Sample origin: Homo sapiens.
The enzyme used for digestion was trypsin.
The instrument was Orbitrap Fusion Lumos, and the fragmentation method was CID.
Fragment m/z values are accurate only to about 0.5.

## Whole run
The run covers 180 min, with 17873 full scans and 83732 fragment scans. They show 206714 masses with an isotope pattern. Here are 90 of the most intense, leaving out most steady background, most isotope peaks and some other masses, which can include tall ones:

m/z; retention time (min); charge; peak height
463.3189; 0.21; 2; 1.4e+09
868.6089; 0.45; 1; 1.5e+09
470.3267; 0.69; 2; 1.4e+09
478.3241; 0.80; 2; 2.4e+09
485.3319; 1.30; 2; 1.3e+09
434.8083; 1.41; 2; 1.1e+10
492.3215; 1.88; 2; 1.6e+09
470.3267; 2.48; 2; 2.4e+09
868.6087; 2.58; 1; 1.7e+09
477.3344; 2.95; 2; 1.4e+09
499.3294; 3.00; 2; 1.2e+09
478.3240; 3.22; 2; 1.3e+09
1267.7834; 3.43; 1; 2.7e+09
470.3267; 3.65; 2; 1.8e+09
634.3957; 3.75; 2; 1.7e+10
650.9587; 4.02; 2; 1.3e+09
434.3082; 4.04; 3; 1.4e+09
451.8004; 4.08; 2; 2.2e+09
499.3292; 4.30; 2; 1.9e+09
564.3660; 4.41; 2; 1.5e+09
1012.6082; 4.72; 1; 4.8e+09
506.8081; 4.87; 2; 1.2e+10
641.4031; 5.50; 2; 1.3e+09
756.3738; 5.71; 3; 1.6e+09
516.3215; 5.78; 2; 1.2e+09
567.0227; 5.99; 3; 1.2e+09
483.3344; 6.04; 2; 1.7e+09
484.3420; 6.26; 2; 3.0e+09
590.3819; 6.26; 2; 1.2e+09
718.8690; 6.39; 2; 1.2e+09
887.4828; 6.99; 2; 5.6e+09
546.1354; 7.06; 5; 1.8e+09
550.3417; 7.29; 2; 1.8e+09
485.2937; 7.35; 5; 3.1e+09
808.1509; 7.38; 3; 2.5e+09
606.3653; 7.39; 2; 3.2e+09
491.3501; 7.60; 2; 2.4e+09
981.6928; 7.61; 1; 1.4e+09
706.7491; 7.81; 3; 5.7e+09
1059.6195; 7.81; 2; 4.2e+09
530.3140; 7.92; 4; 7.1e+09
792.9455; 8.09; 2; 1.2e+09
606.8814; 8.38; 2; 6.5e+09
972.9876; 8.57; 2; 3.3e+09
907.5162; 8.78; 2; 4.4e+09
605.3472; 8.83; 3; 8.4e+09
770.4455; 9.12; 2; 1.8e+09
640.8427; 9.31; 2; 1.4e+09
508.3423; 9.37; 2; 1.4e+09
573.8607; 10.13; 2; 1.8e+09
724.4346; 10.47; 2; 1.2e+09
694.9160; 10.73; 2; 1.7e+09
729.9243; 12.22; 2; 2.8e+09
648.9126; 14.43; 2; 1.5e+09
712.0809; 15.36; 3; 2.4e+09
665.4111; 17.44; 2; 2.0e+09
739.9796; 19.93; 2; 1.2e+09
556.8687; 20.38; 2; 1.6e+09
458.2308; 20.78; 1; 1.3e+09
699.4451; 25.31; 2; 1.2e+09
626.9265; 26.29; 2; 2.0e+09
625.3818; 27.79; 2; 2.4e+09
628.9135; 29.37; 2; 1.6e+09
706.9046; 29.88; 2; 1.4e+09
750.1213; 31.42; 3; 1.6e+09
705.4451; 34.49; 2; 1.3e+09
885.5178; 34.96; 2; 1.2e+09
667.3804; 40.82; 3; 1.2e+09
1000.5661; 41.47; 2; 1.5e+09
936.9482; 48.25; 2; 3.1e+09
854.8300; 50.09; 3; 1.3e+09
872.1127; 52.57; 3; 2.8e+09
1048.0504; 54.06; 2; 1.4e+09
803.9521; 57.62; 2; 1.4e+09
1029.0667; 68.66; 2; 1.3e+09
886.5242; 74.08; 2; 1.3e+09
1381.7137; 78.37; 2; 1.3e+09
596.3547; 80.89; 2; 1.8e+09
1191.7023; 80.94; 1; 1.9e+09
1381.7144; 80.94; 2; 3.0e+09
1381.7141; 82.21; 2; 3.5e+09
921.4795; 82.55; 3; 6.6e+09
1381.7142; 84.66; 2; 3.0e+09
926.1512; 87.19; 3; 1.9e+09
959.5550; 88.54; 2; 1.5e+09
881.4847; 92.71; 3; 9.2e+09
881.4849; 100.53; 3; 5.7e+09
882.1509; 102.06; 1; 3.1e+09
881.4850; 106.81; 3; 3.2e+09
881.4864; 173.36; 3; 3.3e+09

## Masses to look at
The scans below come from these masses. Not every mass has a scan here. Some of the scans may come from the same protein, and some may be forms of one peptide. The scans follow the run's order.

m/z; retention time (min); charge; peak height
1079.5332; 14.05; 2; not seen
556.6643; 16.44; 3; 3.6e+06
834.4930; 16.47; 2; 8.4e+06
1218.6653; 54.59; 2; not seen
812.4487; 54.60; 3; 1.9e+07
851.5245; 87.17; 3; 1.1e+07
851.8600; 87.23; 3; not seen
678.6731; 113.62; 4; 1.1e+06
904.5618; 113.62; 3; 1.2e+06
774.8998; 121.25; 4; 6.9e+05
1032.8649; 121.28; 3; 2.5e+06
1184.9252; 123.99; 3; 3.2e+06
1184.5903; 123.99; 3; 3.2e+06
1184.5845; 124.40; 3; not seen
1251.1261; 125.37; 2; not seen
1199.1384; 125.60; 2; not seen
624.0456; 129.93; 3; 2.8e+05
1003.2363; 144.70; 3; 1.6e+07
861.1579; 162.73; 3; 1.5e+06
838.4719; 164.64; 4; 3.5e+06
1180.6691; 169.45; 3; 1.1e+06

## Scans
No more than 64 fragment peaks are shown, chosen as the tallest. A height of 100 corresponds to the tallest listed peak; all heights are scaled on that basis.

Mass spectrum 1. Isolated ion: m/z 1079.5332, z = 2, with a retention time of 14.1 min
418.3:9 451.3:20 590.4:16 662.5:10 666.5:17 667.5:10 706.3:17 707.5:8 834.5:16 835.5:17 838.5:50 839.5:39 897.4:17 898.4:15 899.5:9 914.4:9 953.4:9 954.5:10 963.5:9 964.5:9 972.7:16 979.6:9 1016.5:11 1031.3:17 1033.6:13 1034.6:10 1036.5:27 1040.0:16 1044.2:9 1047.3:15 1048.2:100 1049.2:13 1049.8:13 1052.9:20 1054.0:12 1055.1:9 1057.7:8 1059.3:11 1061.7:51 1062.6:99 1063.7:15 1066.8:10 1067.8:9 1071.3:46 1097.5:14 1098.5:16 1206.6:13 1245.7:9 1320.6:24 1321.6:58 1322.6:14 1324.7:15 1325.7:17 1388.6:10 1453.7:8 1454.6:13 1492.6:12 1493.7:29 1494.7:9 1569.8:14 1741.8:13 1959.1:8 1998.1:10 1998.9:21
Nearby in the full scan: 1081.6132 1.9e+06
Fragment annotation: 418.3 is b_1, 451.3 is y_1, 590.4 is b_3, 666.5 is y_3, 667.5 is y_3 iso1, 834.5 is b_5, 838.5 is y_5, 953.4 is y_6, 963.5 is b_6, 1320.6 is b_9, 1324.7 is y_9, 1492.6 is b_11
Top hit: [+304.2071]-LGDEDEEIDGDTNK[+304.2071]
Assignment confidence: high
Could also be: none
Source protein: DNA polymerase alpha catalytic subunit (POLA1, P09884)

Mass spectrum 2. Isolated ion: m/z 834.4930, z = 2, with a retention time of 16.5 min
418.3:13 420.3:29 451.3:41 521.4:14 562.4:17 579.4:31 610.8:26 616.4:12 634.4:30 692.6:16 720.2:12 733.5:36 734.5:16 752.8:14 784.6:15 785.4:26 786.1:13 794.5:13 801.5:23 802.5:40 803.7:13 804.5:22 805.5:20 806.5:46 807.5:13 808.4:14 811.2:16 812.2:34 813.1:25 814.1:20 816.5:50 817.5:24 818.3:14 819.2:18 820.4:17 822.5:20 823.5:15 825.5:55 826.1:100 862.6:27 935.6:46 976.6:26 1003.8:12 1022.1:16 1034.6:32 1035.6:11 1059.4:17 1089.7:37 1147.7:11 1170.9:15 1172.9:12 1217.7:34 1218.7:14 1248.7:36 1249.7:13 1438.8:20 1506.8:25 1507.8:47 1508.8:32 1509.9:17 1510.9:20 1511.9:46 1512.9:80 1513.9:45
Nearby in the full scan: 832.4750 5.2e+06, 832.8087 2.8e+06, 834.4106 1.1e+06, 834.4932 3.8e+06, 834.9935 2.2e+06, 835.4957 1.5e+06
Fragment annotation: 420.3 is b_1, 451.3 is y_1, 521.4 is b_2, 562.4 is y_2-17, 579.4 is y_2, 616.4 is b_3-18, 634.4 is b_3, 692.6 is y_3, 733.5 is b_4, 734.5 is b_4 iso1, 806.5 is y_4, 807.5 is y_4 iso1, 825.5 is precursor-18(2+), 862.6 is b_5, 935.6 is y_5, 976.6 is b_6, 1034.6 is y_6, 1035.6 is y_6 iso1, 1089.7 is b_7, 1147.7 is y_7, 1217.7 is b_8, 1218.7 is b_8 iso1, 1248.7 is y_8, 1249.7 is y_8 iso1
Top hit: [+304.2071]-DTIVENIQK[+304.2071]
Assignment confidence: high
Could also be: none
Source protein: DNA polymerase alpha catalytic subunit (POLA1, P09884)

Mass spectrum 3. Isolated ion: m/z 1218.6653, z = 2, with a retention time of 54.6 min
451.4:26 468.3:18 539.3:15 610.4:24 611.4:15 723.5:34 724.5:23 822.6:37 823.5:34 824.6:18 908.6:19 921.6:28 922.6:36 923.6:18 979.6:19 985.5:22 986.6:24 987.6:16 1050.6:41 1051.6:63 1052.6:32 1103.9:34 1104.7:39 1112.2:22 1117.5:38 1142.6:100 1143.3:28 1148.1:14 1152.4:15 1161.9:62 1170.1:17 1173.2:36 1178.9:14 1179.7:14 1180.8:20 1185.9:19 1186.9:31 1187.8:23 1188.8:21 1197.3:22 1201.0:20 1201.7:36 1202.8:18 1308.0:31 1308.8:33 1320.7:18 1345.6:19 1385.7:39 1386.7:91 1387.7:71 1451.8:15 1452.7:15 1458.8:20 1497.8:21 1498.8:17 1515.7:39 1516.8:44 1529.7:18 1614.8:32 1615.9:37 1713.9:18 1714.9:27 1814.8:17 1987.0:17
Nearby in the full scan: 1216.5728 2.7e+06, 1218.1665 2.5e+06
Fragment annotation: -
Top hit: no confident match

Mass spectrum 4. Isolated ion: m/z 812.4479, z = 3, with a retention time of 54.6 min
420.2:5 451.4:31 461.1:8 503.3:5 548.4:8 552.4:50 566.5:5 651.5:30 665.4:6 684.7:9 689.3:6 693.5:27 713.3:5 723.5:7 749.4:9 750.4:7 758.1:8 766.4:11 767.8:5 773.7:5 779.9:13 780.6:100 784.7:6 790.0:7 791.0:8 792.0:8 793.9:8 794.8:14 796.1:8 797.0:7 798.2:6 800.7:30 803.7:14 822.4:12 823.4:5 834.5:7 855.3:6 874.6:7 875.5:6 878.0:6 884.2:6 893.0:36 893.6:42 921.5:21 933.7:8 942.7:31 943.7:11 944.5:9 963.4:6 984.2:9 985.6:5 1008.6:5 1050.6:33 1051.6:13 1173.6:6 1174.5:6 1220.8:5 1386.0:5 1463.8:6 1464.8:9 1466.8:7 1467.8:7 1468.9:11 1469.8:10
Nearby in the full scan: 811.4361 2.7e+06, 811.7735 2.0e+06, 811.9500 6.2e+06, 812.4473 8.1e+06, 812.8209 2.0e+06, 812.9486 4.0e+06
Fragment annotation: 451.4 is y_1, 552.4 is y_2, 651.5 is y_3, 693.5 is y_10(2+), 723.5 is b_4, 749.4 is y_11-17(2+) or y_11-18(2+), 758.1 is y_11(2+), 822.4 is b_5, 823.4 is b_5 iso1, 884.2 is b_14-18(2+), 893.0 is b_14(2+), 921.5 is b_6, 942.7 is b_15(2+), 984.2 is b_16-18(2+), 985.6 is y_6, 1050.6 is b_7, 1051.6 is b_7 iso1
Top hit: [+304.2071]-YAALVVEPTSDGNYVTK[+304.2071]
Assignment confidence: high
Could also be: none
Source protein: DNA polymerase alpha catalytic subunit (POLA1, P09884)

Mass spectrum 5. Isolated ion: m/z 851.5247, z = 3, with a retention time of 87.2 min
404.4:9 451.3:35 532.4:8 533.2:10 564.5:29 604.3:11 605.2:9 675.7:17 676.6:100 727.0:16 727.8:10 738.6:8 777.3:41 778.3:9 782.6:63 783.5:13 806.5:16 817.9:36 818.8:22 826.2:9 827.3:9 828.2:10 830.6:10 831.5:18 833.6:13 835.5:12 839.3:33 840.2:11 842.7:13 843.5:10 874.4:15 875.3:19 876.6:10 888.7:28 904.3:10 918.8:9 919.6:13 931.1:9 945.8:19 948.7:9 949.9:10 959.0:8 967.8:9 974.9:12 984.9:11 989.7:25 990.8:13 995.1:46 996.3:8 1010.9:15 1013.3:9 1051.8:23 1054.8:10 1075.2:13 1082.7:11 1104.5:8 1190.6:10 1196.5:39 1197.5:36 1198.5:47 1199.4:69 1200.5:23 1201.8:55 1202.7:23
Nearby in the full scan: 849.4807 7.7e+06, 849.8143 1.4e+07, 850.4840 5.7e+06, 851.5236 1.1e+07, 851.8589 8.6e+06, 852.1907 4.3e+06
Fragment annotation: 451.3 is y_1, 533.2 is b_2, 564.5 is y_2, 604.3 is b_3, 676.6 is b_7(2+), 782.6 is b_9(2+), 806.5 is b_5, 817.9 is y_9(2+), 839.3 is b_10(2+), 874.4 is y_10(2+), 876.6 is y_5, 888.7 is b_11(2+), 919.6 is b_6, 945.8 is b_12(2+), 989.7 is y_6, 990.8 is y_6 iso1, 995.1 is b_13(2+), 1010.9 is y_13(2+), 1051.8 is b_14(2+), 1075.2 is y_14(2+), 1201.8 is y_8, 1202.7 is y_8 iso1
Top hit: [+304.2071]-VEAMALK[+304.2071]PDLVNVIK[+304.2071]
Assignment confidence: high
Could also be: none
Source protein: DNA polymerase alpha catalytic subunit (POLA1, P09884)

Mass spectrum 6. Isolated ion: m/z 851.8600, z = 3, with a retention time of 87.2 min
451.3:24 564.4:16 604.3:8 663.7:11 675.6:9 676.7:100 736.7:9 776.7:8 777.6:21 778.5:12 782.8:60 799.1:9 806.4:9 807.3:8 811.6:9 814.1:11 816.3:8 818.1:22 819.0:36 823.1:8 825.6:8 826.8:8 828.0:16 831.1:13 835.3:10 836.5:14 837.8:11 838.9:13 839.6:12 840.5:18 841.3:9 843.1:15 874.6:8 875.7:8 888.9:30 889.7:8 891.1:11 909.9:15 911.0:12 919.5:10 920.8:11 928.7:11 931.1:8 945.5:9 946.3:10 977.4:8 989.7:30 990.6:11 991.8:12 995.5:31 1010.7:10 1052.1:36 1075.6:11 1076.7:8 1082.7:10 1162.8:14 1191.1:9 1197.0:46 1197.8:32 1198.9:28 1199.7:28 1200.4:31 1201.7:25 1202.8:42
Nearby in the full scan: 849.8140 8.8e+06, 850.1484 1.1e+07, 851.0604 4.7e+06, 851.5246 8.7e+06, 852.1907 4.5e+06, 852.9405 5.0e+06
Compared with scan 5, the neutral mass is about 1.01 Da heavier. Recurring here: scan 5's b_12(2+), b_13(2+), b_14(2+), y_1, y_2, y_9(2+), y_10(2+) and y_14(2+).
Fragment annotation: 451.3 is y_1, 564.4 is y_2, 604.3 is b_3, 663.7 is y_3, 676.7 is b_7(2+), 782.8 is b_9(2+), 806.4 is b_5, 818.1 is y_9(2+), 874.6 is y_10(2+), 888.9 is b_11(2+), 919.5 is b_6, 946.3 is b_12(2+), 995.5 is b_13(2+), 1052.1 is b_14(2+), 1075.6 is y_14(2+), 1202.8 is y_8
Top hit: [+304.2071]-VEAMALK[+304.2071]PDLVN[+0.9840]VIK[+304.2071]
Assignment confidence: fairly high
Could also be: none
Source protein: DNA polymerase alpha catalytic subunit (POLA1, P09884)

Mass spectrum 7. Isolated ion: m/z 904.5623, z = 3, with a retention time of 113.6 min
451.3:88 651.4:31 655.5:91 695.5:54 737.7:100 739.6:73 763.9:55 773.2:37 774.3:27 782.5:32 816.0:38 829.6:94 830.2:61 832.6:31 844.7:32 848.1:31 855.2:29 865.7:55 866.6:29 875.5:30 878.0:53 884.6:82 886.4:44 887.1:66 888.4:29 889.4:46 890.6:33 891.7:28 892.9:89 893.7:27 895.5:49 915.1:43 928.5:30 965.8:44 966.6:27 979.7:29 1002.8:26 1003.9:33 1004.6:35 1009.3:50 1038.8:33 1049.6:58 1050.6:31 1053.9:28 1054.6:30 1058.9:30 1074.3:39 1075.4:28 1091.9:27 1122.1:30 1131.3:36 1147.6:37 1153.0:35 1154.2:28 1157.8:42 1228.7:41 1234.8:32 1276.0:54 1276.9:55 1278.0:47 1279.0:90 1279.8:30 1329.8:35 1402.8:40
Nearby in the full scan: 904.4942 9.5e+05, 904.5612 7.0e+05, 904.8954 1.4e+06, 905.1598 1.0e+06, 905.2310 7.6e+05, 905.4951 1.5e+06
Fragment annotation: 451.3 is y_1, 655.5 is b_6(2+) or y_12(3+), 695.5 is y_3, 739.6 is b_8(2+), 782.5 is y_4, 844.7 is b_10(2+), 965.8 is b_12(2+), 1009.3 is b_13(2+), 1074.3 is y_14(2+), 1122.1 is b_15-18(2+), 1131.3 is b_15(2+), 1147.6 is y_15(2+), 1234.8 is y_8, 1402.8 is y_10
Top hit: [+304.2071]-IFLAQK[+304.2071]PAPLLESPFK[+304.2071]
Assignment confidence: high
Could also be: none
Source protein: AP-3 complex subunit beta-1 (AP3B1, O00203)

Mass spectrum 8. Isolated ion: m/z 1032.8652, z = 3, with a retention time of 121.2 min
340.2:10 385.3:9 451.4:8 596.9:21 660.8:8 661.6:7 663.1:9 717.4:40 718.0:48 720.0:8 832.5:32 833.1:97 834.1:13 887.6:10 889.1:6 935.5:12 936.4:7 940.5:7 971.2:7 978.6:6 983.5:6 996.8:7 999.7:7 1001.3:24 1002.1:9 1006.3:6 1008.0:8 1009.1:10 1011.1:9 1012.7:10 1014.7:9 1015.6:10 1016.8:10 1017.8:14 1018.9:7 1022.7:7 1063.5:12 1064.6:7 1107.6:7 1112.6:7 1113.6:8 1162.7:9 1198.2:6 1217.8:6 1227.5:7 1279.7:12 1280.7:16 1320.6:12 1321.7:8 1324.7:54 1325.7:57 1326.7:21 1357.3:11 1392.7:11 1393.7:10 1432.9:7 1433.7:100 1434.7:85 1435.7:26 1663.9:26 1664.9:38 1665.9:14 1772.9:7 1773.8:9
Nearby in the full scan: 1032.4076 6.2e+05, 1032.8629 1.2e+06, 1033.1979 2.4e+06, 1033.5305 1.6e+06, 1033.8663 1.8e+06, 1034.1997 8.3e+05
Fragment annotation: 385.3 is y_3, 596.9 is b_8(2+), 660.8 is b_9(2+), 663.1 is y_12(2+), 717.4 is b_10(2+), 832.5 is y_15(2+), 889.1 is y_16(2+), 935.5 is b_6, 936.4 is b_6 iso1, 1015.6 is y_9, 1017.8 is y_18(2+), 1063.5 is b_7, 1064.6 is b_7 iso1, 1112.6 is y_10, 1320.6 is b_9, 1321.7 is b_9 iso1, 1324.7 is y_12, 1433.7 is b_10, 1434.7 is b_10 iso1, 1663.9 is y_15, 1772.9 is b_13, 1773.8 is b_13 iso1
Top hit: [+304.2071]-VTEDGEQEQIPELPDPSLEMGILPR
Assignment confidence: fairly high
Could also be: none
Source protein: DNA polymerase alpha catalytic subunit (POLA1, P09884)

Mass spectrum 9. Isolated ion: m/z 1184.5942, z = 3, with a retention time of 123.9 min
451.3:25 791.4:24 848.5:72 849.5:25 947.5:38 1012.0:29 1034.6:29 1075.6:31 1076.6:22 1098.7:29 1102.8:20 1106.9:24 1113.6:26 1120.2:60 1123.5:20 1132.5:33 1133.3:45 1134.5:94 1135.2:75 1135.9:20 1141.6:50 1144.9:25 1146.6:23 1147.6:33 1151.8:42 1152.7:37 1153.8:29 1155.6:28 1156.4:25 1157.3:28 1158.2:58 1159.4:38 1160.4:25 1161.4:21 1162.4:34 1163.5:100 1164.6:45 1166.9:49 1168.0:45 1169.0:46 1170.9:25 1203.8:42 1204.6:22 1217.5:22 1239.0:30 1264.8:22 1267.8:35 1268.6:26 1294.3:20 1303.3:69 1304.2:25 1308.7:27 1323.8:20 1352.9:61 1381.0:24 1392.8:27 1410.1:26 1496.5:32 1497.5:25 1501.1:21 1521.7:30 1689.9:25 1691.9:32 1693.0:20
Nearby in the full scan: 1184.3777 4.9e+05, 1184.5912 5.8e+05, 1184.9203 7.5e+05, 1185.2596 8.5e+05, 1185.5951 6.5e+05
Fragment annotation: 791.4 is y_8, 848.5 is y_9, 849.5 is y_9 iso1, 947.5 is y_10, 1034.6 is b_6, 1075.6 is y_12, 1076.6 is y_12 iso1, 1123.5 is b_18-18(2+), 1132.5 is b_18(2+), 1144.9 is y_25(2+), 1146.6 is y_13, 1163.5 is b_7, 1164.6 is b_7 iso1, 1203.8 is b_20(2+), 1217.5 is y_14, 1239.0 is b_21(2+), 1264.8 is b_8, 1267.8 is b_22(2+), 1294.3 is b_23-18(2+), 1303.3 is b_23(2+), 1352.9 is b_24(2+), 1392.8 is b_9, 1410.1 is b_26(2+), 1521.7 is b_10, 1691.9 is b_12, 1693.0 is b_12 iso1
Top hit: [+304.2071]-FLLQEVETQEGLGDAEAEAAAGAVGGGGTSAWR
Assignment confidence: fairly high
Could also be: none
Source protein: Zinc finger CCCH-type antiviral protein 1-like (ZC3HAV1L, Q96H79)

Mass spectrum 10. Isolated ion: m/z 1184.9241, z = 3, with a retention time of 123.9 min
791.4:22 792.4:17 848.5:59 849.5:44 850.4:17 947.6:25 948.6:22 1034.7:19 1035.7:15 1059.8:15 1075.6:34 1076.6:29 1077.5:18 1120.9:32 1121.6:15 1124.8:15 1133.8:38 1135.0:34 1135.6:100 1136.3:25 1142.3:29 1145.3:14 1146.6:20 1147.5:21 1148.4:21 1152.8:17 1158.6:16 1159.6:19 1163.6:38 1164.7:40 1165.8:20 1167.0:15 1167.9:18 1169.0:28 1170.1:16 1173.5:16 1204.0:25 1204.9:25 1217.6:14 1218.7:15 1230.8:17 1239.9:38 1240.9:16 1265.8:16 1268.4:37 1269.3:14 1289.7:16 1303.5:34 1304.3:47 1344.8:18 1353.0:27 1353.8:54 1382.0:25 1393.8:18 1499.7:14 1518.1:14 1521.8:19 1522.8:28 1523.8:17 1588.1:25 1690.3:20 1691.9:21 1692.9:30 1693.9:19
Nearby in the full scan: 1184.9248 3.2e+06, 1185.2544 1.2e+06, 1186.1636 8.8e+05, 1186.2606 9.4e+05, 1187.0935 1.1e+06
Fragment annotation: 791.4 is y_8, 848.5 is y_9, 947.6 is y_10, 1034.7 is b_6, 1035.7 is b_6 iso1, 1075.6 is y_12, 1076.6 is y_12 iso1, 1146.6 is y_13, 1163.6 is b_7, 1204.0 is b_20(2+), 1217.6 is y_14, 1303.5 is b_23(2+), 1353.0 is b_24(2+), 1521.8 is b_10, 1691.9 is b_12
Top hit: [+304.2071]-FLLQEVETQEGLGDAEAEAAAGAVGGGGTSAWR with an M+1 precursor
Assignment confidence: very low
Could also be: [+304.2071]-FLLQ[+0.9840]EVETQEGLGDAEAEAAAGAVGGGGTSAWR (very low); [+304.2071]-FLLQEVETQ[+0.9840]EGLGDAEAEAAAGAVGGGGTSAWR (very low)
Source protein: Zinc finger CCCH-type antiviral protein 1-like (ZC3HAV1L, Q96H79), if the peptide is right

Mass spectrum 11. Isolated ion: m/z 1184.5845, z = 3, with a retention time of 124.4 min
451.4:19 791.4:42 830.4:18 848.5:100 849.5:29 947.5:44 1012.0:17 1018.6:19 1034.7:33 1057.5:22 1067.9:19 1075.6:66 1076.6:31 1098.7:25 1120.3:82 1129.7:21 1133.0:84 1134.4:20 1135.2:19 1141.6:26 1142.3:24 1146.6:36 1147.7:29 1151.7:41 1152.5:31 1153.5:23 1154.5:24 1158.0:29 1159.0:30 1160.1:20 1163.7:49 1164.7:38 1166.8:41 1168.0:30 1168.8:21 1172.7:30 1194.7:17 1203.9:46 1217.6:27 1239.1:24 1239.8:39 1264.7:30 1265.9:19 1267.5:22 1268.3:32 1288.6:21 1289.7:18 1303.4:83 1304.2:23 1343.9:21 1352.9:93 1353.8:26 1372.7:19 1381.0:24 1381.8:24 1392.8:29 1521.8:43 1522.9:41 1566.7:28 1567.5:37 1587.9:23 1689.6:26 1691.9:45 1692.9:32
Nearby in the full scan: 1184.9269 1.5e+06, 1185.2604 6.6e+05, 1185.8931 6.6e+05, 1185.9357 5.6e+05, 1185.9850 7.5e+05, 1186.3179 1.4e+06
Same precursor as scan 9. Recurring here: that scan's b_23(2+), b_24(2+), y_8, y_9, y_10, y_12, y_13 and y_14.
Fragment annotation: 791.4 is y_8, 830.4 is y_9-18, 848.5 is y_9, 849.5 is y_9 iso1, 947.5 is y_10, 1018.6 is y_11, 1034.7 is b_6, 1057.5 is y_12-18, 1067.9 is b_17(2+), 1075.6 is y_12, 1076.6 is y_12 iso1, 1133.0 is b_18(2+), 1146.6 is y_13, 1147.7 is y_13 iso1, 1163.7 is b_7, 1164.7 is b_7 iso1, 1194.7 is b_20-18(2+), 1203.9 is b_20(2+), 1217.6 is y_14, 1239.1 is b_21(2+), 1264.7 is b_8, 1265.9 is b_8 iso1, 1267.5 is b_22(2+), 1288.6 is y_15, 1289.7 is y_15 iso1, 1303.4 is b_23(2+), 1343.9 is b_24-18(2+), 1352.9 is b_24(2+), 1392.8 is b_9, 1521.8 is b_10, 1522.9 is b_10 iso1, 1689.6 is b_32(2+), 1691.9 is b_12, 1692.9 is b_12 iso1
Top hit: [+304.2071]-FLLQEVETQEGLGDAEAEAAAGAVGGGGTSAWR
Assignment confidence: fairly high
Could also be: none
Source protein: Zinc finger CCCH-type antiviral protein 1-like (ZC3HAV1L, Q96H79)

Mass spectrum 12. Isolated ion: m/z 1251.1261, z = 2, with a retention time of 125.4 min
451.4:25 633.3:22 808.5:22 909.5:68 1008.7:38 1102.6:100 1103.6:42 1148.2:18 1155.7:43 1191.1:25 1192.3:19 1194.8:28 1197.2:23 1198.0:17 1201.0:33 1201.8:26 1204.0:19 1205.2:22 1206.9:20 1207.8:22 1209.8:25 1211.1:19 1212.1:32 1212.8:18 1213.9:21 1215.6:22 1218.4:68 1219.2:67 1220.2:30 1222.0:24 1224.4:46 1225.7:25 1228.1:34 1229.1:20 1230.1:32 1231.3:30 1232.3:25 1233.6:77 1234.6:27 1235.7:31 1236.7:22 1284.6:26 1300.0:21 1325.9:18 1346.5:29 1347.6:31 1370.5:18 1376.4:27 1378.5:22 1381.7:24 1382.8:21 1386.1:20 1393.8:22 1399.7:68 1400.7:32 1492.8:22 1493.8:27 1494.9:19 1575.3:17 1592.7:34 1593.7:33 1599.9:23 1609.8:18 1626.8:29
Fragment annotation: 451.4 is y_1, 633.3 is b_5, 808.5 is y_4, 909.5 is y_5, 1008.7 is y_6, 1102.6 is b_9, 1103.6 is b_9 iso1, 1155.7 is y_7, 1194.8 is y_17(2+), 1284.6 is y_8, 1346.5 is b_11, 1381.7 is y_9-18, 1382.8 is y_9-18 iso1, 1399.7 is y_9, 1400.7 is y_9 iso1, 1493.8 is b_12, 1494.9 is b_12 iso1, 1592.7 is b_13, 1593.7 is b_13 iso1, 1609.8 is y_11-17, 1626.8 is y_11
Top hit: [+42.0106]-ADQLYLENIDEFVTDQNK[+304.2071]
Assignment confidence: fairly high
Could also be: none
Source protein: DNA polymerase delta subunit 3 (POLD3, Q15054)

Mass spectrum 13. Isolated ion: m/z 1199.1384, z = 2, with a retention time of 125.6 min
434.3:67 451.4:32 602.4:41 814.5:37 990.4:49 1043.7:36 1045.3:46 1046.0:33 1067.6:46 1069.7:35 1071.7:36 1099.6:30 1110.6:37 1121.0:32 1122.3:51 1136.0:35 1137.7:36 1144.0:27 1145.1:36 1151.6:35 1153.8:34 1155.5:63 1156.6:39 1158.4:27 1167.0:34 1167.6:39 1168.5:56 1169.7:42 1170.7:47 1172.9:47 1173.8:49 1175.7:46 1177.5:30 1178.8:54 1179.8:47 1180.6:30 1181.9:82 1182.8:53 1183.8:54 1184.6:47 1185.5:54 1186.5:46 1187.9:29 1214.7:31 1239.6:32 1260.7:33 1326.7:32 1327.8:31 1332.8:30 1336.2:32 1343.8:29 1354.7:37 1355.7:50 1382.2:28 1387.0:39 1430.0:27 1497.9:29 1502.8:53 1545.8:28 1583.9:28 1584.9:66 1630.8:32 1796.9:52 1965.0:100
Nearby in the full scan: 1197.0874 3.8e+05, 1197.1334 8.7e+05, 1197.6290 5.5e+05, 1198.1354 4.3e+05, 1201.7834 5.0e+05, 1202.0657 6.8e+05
Fragment annotation: 434.3 is b_1, 602.4 is b_3, 814.5 is b_5, 1043.7 is y_9, 1071.7 is b_8, 1326.7 is y_12, 1327.8 is y_12 iso1, 1354.7 is b_11, 1583.9 is y_15
Top hit: [+304.2071]-EPAPDSGLLGLFQGQNSLLH
Assignment confidence: fairly high
Could also be: none
Source protein: Isochorismatase domain-containing protein 2 (ISOC2, Q96AB3)

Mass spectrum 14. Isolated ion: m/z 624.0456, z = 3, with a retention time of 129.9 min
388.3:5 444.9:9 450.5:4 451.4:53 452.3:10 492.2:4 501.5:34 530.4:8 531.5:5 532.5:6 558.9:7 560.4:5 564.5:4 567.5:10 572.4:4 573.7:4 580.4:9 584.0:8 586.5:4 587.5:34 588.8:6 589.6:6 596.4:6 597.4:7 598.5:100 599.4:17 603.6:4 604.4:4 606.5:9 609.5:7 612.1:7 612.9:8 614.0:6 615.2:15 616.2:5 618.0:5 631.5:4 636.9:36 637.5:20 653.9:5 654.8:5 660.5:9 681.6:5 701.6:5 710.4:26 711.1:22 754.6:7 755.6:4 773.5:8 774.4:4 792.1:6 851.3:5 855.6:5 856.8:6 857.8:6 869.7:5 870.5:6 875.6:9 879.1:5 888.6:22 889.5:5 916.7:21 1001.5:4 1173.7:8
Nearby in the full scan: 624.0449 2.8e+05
Fragment annotation: 444.9 is b_5(2+), 451.4 is y_1, 452.3 is y_1 iso1, 501.5 is b_6(2+), 558.9 is b_7(2+), 580.4 is y_2-18, 587.5 is b_8(2+), 598.5 is y_2, 599.4 is y_2 iso1, 636.9 is b_9(2+), 660.5 is b_3, 710.4 is b_10(2+), 754.6 is y_4, 773.5 is b_4, 774.4 is b_4 iso1, 888.6 is b_5, 889.5 is b_5 iso1, 1173.7 is b_8
Top hit: [+304.2071]-LLEIDIDGVFK[+304.2071]
Assignment confidence: high
Could also be: none
Source protein: DNA polymerase alpha catalytic subunit (POLA1, P09884)

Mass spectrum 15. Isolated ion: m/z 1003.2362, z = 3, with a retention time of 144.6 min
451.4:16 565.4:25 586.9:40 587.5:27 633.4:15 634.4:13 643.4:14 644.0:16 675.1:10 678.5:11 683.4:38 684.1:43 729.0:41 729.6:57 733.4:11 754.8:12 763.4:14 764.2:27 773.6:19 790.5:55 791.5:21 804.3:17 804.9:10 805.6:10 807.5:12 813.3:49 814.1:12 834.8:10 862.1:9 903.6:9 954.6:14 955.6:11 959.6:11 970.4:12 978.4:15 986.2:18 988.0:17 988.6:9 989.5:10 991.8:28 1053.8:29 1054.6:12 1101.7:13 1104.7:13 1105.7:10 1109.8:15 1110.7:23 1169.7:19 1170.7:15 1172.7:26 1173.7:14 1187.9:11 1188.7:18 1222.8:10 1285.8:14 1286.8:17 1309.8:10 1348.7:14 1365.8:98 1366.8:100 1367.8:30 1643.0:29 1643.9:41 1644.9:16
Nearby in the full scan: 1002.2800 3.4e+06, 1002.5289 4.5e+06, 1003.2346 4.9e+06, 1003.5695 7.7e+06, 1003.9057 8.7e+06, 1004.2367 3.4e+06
Fragment annotation: 451.4 is y_1, 565.4 is y_2, 586.9 is b_8(2+), 678.5 is y_3, 683.4 is y_9(2+), 729.0 is b_11(2+), 773.6 is b_4, 790.5 is y_4-17, 791.5 is y_4-17 iso1, 804.9 is y_12(2+), 807.5 is y_4, 813.3 is b_13-18(2+), 862.1 is y_13(2+), 954.6 is y_5, 959.6 is b_6, 1169.7 is y_7, 1170.7 is y_7 iso1, 1172.7 is b_8, 1173.7 is b_8 iso1, 1285.8 is b_9, 1286.8 is y_21-18(2+), 1365.8 is y_9, 1366.8 is y_9 iso1, 1643.0 is b_13
Top hit: [+304.2071]-LIEIGENVLNGSVPVSQFEINK[+304.2071]
Assignment confidence: high
Could also be: none
Source protein: DNA polymerase alpha catalytic subunit (POLA1, P09884)

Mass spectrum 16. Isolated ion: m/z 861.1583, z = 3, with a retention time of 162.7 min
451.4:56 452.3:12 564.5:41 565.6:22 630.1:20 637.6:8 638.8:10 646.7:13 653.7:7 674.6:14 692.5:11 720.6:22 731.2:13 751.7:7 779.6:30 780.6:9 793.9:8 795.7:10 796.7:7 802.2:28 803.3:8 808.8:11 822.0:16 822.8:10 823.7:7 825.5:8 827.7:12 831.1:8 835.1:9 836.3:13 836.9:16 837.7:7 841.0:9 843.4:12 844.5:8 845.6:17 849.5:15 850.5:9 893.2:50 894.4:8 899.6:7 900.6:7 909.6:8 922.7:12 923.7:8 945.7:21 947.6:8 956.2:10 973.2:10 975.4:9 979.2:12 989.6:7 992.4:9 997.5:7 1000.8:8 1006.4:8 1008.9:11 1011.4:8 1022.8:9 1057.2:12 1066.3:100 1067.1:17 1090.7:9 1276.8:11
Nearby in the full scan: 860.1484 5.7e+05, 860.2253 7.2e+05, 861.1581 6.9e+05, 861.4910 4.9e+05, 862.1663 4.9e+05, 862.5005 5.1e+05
Fragment annotation: 451.4 is y_1, 452.3 is y_1 iso1, 564.5 is y_2, 630.1 is b_8-18(2+), 653.7 is y_8(2+), 692.5 is y_3, 720.6 is b_9(2+), 779.6 is y_4, 780.6 is y_4 iso1, 802.2 is b_10(2+), 845.6 is b_11(2+), 893.2 is b_12-18(2+) or y_12-18(2+), 945.7 is b_13(2+), 989.6 is b_6, 1000.8 is b_14-18(2+), 1057.2 is b_15-18(2+), 1066.3 is b_15(2+), 1090.7 is b_7, 1276.8 is b_8
Top hit: [+304.2071]-VFDLPLTWYYSLSQIK[+304.2071]
Assignment confidence: high
Could also be: none
Source protein: Mitoguardin 1 (MIGA1, Q8NAN2)

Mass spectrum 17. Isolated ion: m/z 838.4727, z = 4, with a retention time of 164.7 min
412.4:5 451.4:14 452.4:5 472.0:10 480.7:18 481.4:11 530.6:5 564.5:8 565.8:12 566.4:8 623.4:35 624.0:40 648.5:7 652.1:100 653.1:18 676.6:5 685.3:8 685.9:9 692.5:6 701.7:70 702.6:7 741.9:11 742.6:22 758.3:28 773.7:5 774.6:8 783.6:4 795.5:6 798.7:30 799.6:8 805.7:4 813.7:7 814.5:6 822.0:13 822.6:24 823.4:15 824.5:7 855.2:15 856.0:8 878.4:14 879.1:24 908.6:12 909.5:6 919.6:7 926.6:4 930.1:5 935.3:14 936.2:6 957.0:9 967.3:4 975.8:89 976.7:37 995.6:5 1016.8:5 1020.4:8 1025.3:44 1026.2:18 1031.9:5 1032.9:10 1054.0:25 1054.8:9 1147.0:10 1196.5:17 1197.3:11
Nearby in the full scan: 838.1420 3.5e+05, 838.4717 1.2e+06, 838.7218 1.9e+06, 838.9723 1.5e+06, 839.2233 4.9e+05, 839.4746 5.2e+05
Fragment annotation: 412.4 is y_4(2+), 451.4 is y_1, 452.4 is y_1 iso1, 530.6 is y_6(2+), 623.4 is y_8(2+), 624.0 is y_14(3+), 648.5 is b_4, 652.1 is y_9(2+), 701.7 is y_10(2+), 758.3 is y_11(2+), 795.5 is b_5, 798.7 is b_13(2+), 822.0 is y_12(2+), 855.2 is b_14(2+), 878.4 is y_13(2+), 908.6 is b_6, 909.5 is b_6 iso1, 935.3 is y_14(2+), 975.8 is b_16(2+), 995.6 is b_7, 1020.4 is y_16(2+), 1025.3 is b_17(2+), 1054.0 is b_18(2+), 1147.0 is b_20(2+), 1196.5 is b_21(2+)
Top hit: [+304.2071]-QSGAFLSTSEGLILQLVGDAVHPQFK[+304.2071]
Assignment confidence: high
Could also be: none
Source protein: Isochorismatase domain-containing protein 2 (ISOC2, Q96AB3)

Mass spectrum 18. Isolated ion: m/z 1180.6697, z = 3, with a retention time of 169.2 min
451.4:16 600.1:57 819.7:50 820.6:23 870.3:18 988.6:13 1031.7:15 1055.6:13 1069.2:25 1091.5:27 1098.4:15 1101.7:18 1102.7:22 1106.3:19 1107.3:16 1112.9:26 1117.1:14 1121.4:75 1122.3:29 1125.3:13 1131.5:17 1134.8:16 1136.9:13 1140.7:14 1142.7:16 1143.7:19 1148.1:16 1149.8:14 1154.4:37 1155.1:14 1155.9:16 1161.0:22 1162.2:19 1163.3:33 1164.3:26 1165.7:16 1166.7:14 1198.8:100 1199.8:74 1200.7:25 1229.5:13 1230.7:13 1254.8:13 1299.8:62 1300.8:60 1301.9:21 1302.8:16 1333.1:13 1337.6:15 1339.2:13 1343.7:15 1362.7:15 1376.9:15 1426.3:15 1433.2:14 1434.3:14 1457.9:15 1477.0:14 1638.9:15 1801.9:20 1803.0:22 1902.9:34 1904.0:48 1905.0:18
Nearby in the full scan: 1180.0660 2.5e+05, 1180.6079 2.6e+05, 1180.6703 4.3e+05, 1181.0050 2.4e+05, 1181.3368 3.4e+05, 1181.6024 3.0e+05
Fragment annotation: 451.4 is y_1, 600.1 is y_8(2+), 819.7 is y_12(2+), 870.3 is y_13(2+), 988.6 is b_7, 1055.6 is b_17-18(2+), 1101.7 is y_7 or b_8, 1121.4 is b_18(2+), 1198.8 is y_8, 1199.8 is y_8 iso1, 1229.5 is b_9, 1299.8 is y_9, 1300.8 is y_9 iso1, 1333.1 is y_21(2+), 1457.9 is b_11, 1801.9 is b_14, 1803.0 is b_14 iso1, 1902.9 is b_15, 1904.0 is b_15 iso1
Top hit: [+304.2071]-DGLLGDILQDLNTETPQITPPPVMILK[+304.2071]
Assignment confidence: fairly high
Could also be: none
Source protein: DNA polymerase alpha catalytic subunit (POLA1, P09884)

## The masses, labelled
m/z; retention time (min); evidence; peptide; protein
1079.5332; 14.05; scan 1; [+304.2071]-LGDEDEEIDGDTNK[+304.2071]; POLA1
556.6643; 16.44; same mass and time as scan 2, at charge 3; [+304.2071]-DTIVENIQK[+304.2071]; POLA1
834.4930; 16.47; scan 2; [+304.2071]-DTIVENIQK[+304.2071]; POLA1
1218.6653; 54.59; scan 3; unknown; -
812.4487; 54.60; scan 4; [+304.2071]-YAALVVEPTSDGNYVTK[+304.2071]; POLA1
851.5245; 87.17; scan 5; [+304.2071]-VEAMALK[+304.2071]PDLVNVIK[+304.2071]; POLA1
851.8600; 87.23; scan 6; [+304.2071]-VEAMALK[+304.2071]PDLVN[+0.9840]VIK[+304.2071]; POLA1
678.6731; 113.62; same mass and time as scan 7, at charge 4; [+304.2071]-IFLAQK[+304.2071]PAPLLESPFK[+304.2071]; AP3B1
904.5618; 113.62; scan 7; [+304.2071]-IFLAQK[+304.2071]PAPLLESPFK[+304.2071]; AP3B1
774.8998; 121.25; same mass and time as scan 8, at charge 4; [+304.2071]-VTEDGEQEQIPELPDPSLEMGILPR; POLA1
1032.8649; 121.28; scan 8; [+304.2071]-VTEDGEQEQIPELPDPSLEMGILPR; POLA1
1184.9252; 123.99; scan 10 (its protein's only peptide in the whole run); [+304.2071]-FLLQEVETQEGLGDAEAEAAAGAVGGGGTSAWR with an M+1 precursor (only a guess); ZC3HAV1L, if the peptide is right (rests on one peptide)
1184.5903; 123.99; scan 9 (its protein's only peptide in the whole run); [+304.2071]-FLLQEVETQEGLGDAEAEAAAGAVGGGGTSAWR; ZC3HAV1L (rests on one peptide)
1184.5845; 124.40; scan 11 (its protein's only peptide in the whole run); [+304.2071]-FLLQEVETQEGLGDAEAEAAAGAVGGGGTSAWR; ZC3HAV1L (rests on one peptide)
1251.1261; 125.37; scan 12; [+42.0106]-ADQLYLENIDEFVTDQNK[+304.2071]; POLD3
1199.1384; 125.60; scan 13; [+304.2071]-EPAPDSGLLGLFQGQNSLLH; ISOC2
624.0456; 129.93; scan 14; [+304.2071]-LLEIDIDGVFK[+304.2071]; POLA1
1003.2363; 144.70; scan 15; [+304.2071]-LIEIGENVLNGSVPVSQFEINK[+304.2071]; POLA1
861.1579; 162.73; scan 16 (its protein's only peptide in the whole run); [+304.2071]-VFDLPLTWYYSLSQIK[+304.2071]; MIGA1 (rests on one peptide)
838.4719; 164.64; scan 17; [+304.2071]-QSGAFLSTSEGLILQLVGDAVHPQFK[+304.2071]; ISOC2
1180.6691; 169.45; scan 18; [+304.2071]-DGLLGDILQDLNTETPQITPPPVMILK[+304.2071]; POLA1

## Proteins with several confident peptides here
- Scans 1, 2, 4, 5, 6, 8, 14, 15 and 18: 8 peptides of DNA polymerase alpha catalytic subunit (POLA1, P09884). These scans cover residues 156-182, 516-530, 816-829, 889-913, 1035-1045, 1055-1071, 1106-1114 and 1116-1137 of its 1462 residues.
- Scans 13 and 17: 2 peptides of Isochorismatase domain-containing protein 2 (ISOC2, Q96AB3). These scans cover residues 153-178 and 186-205 of its 205 residues.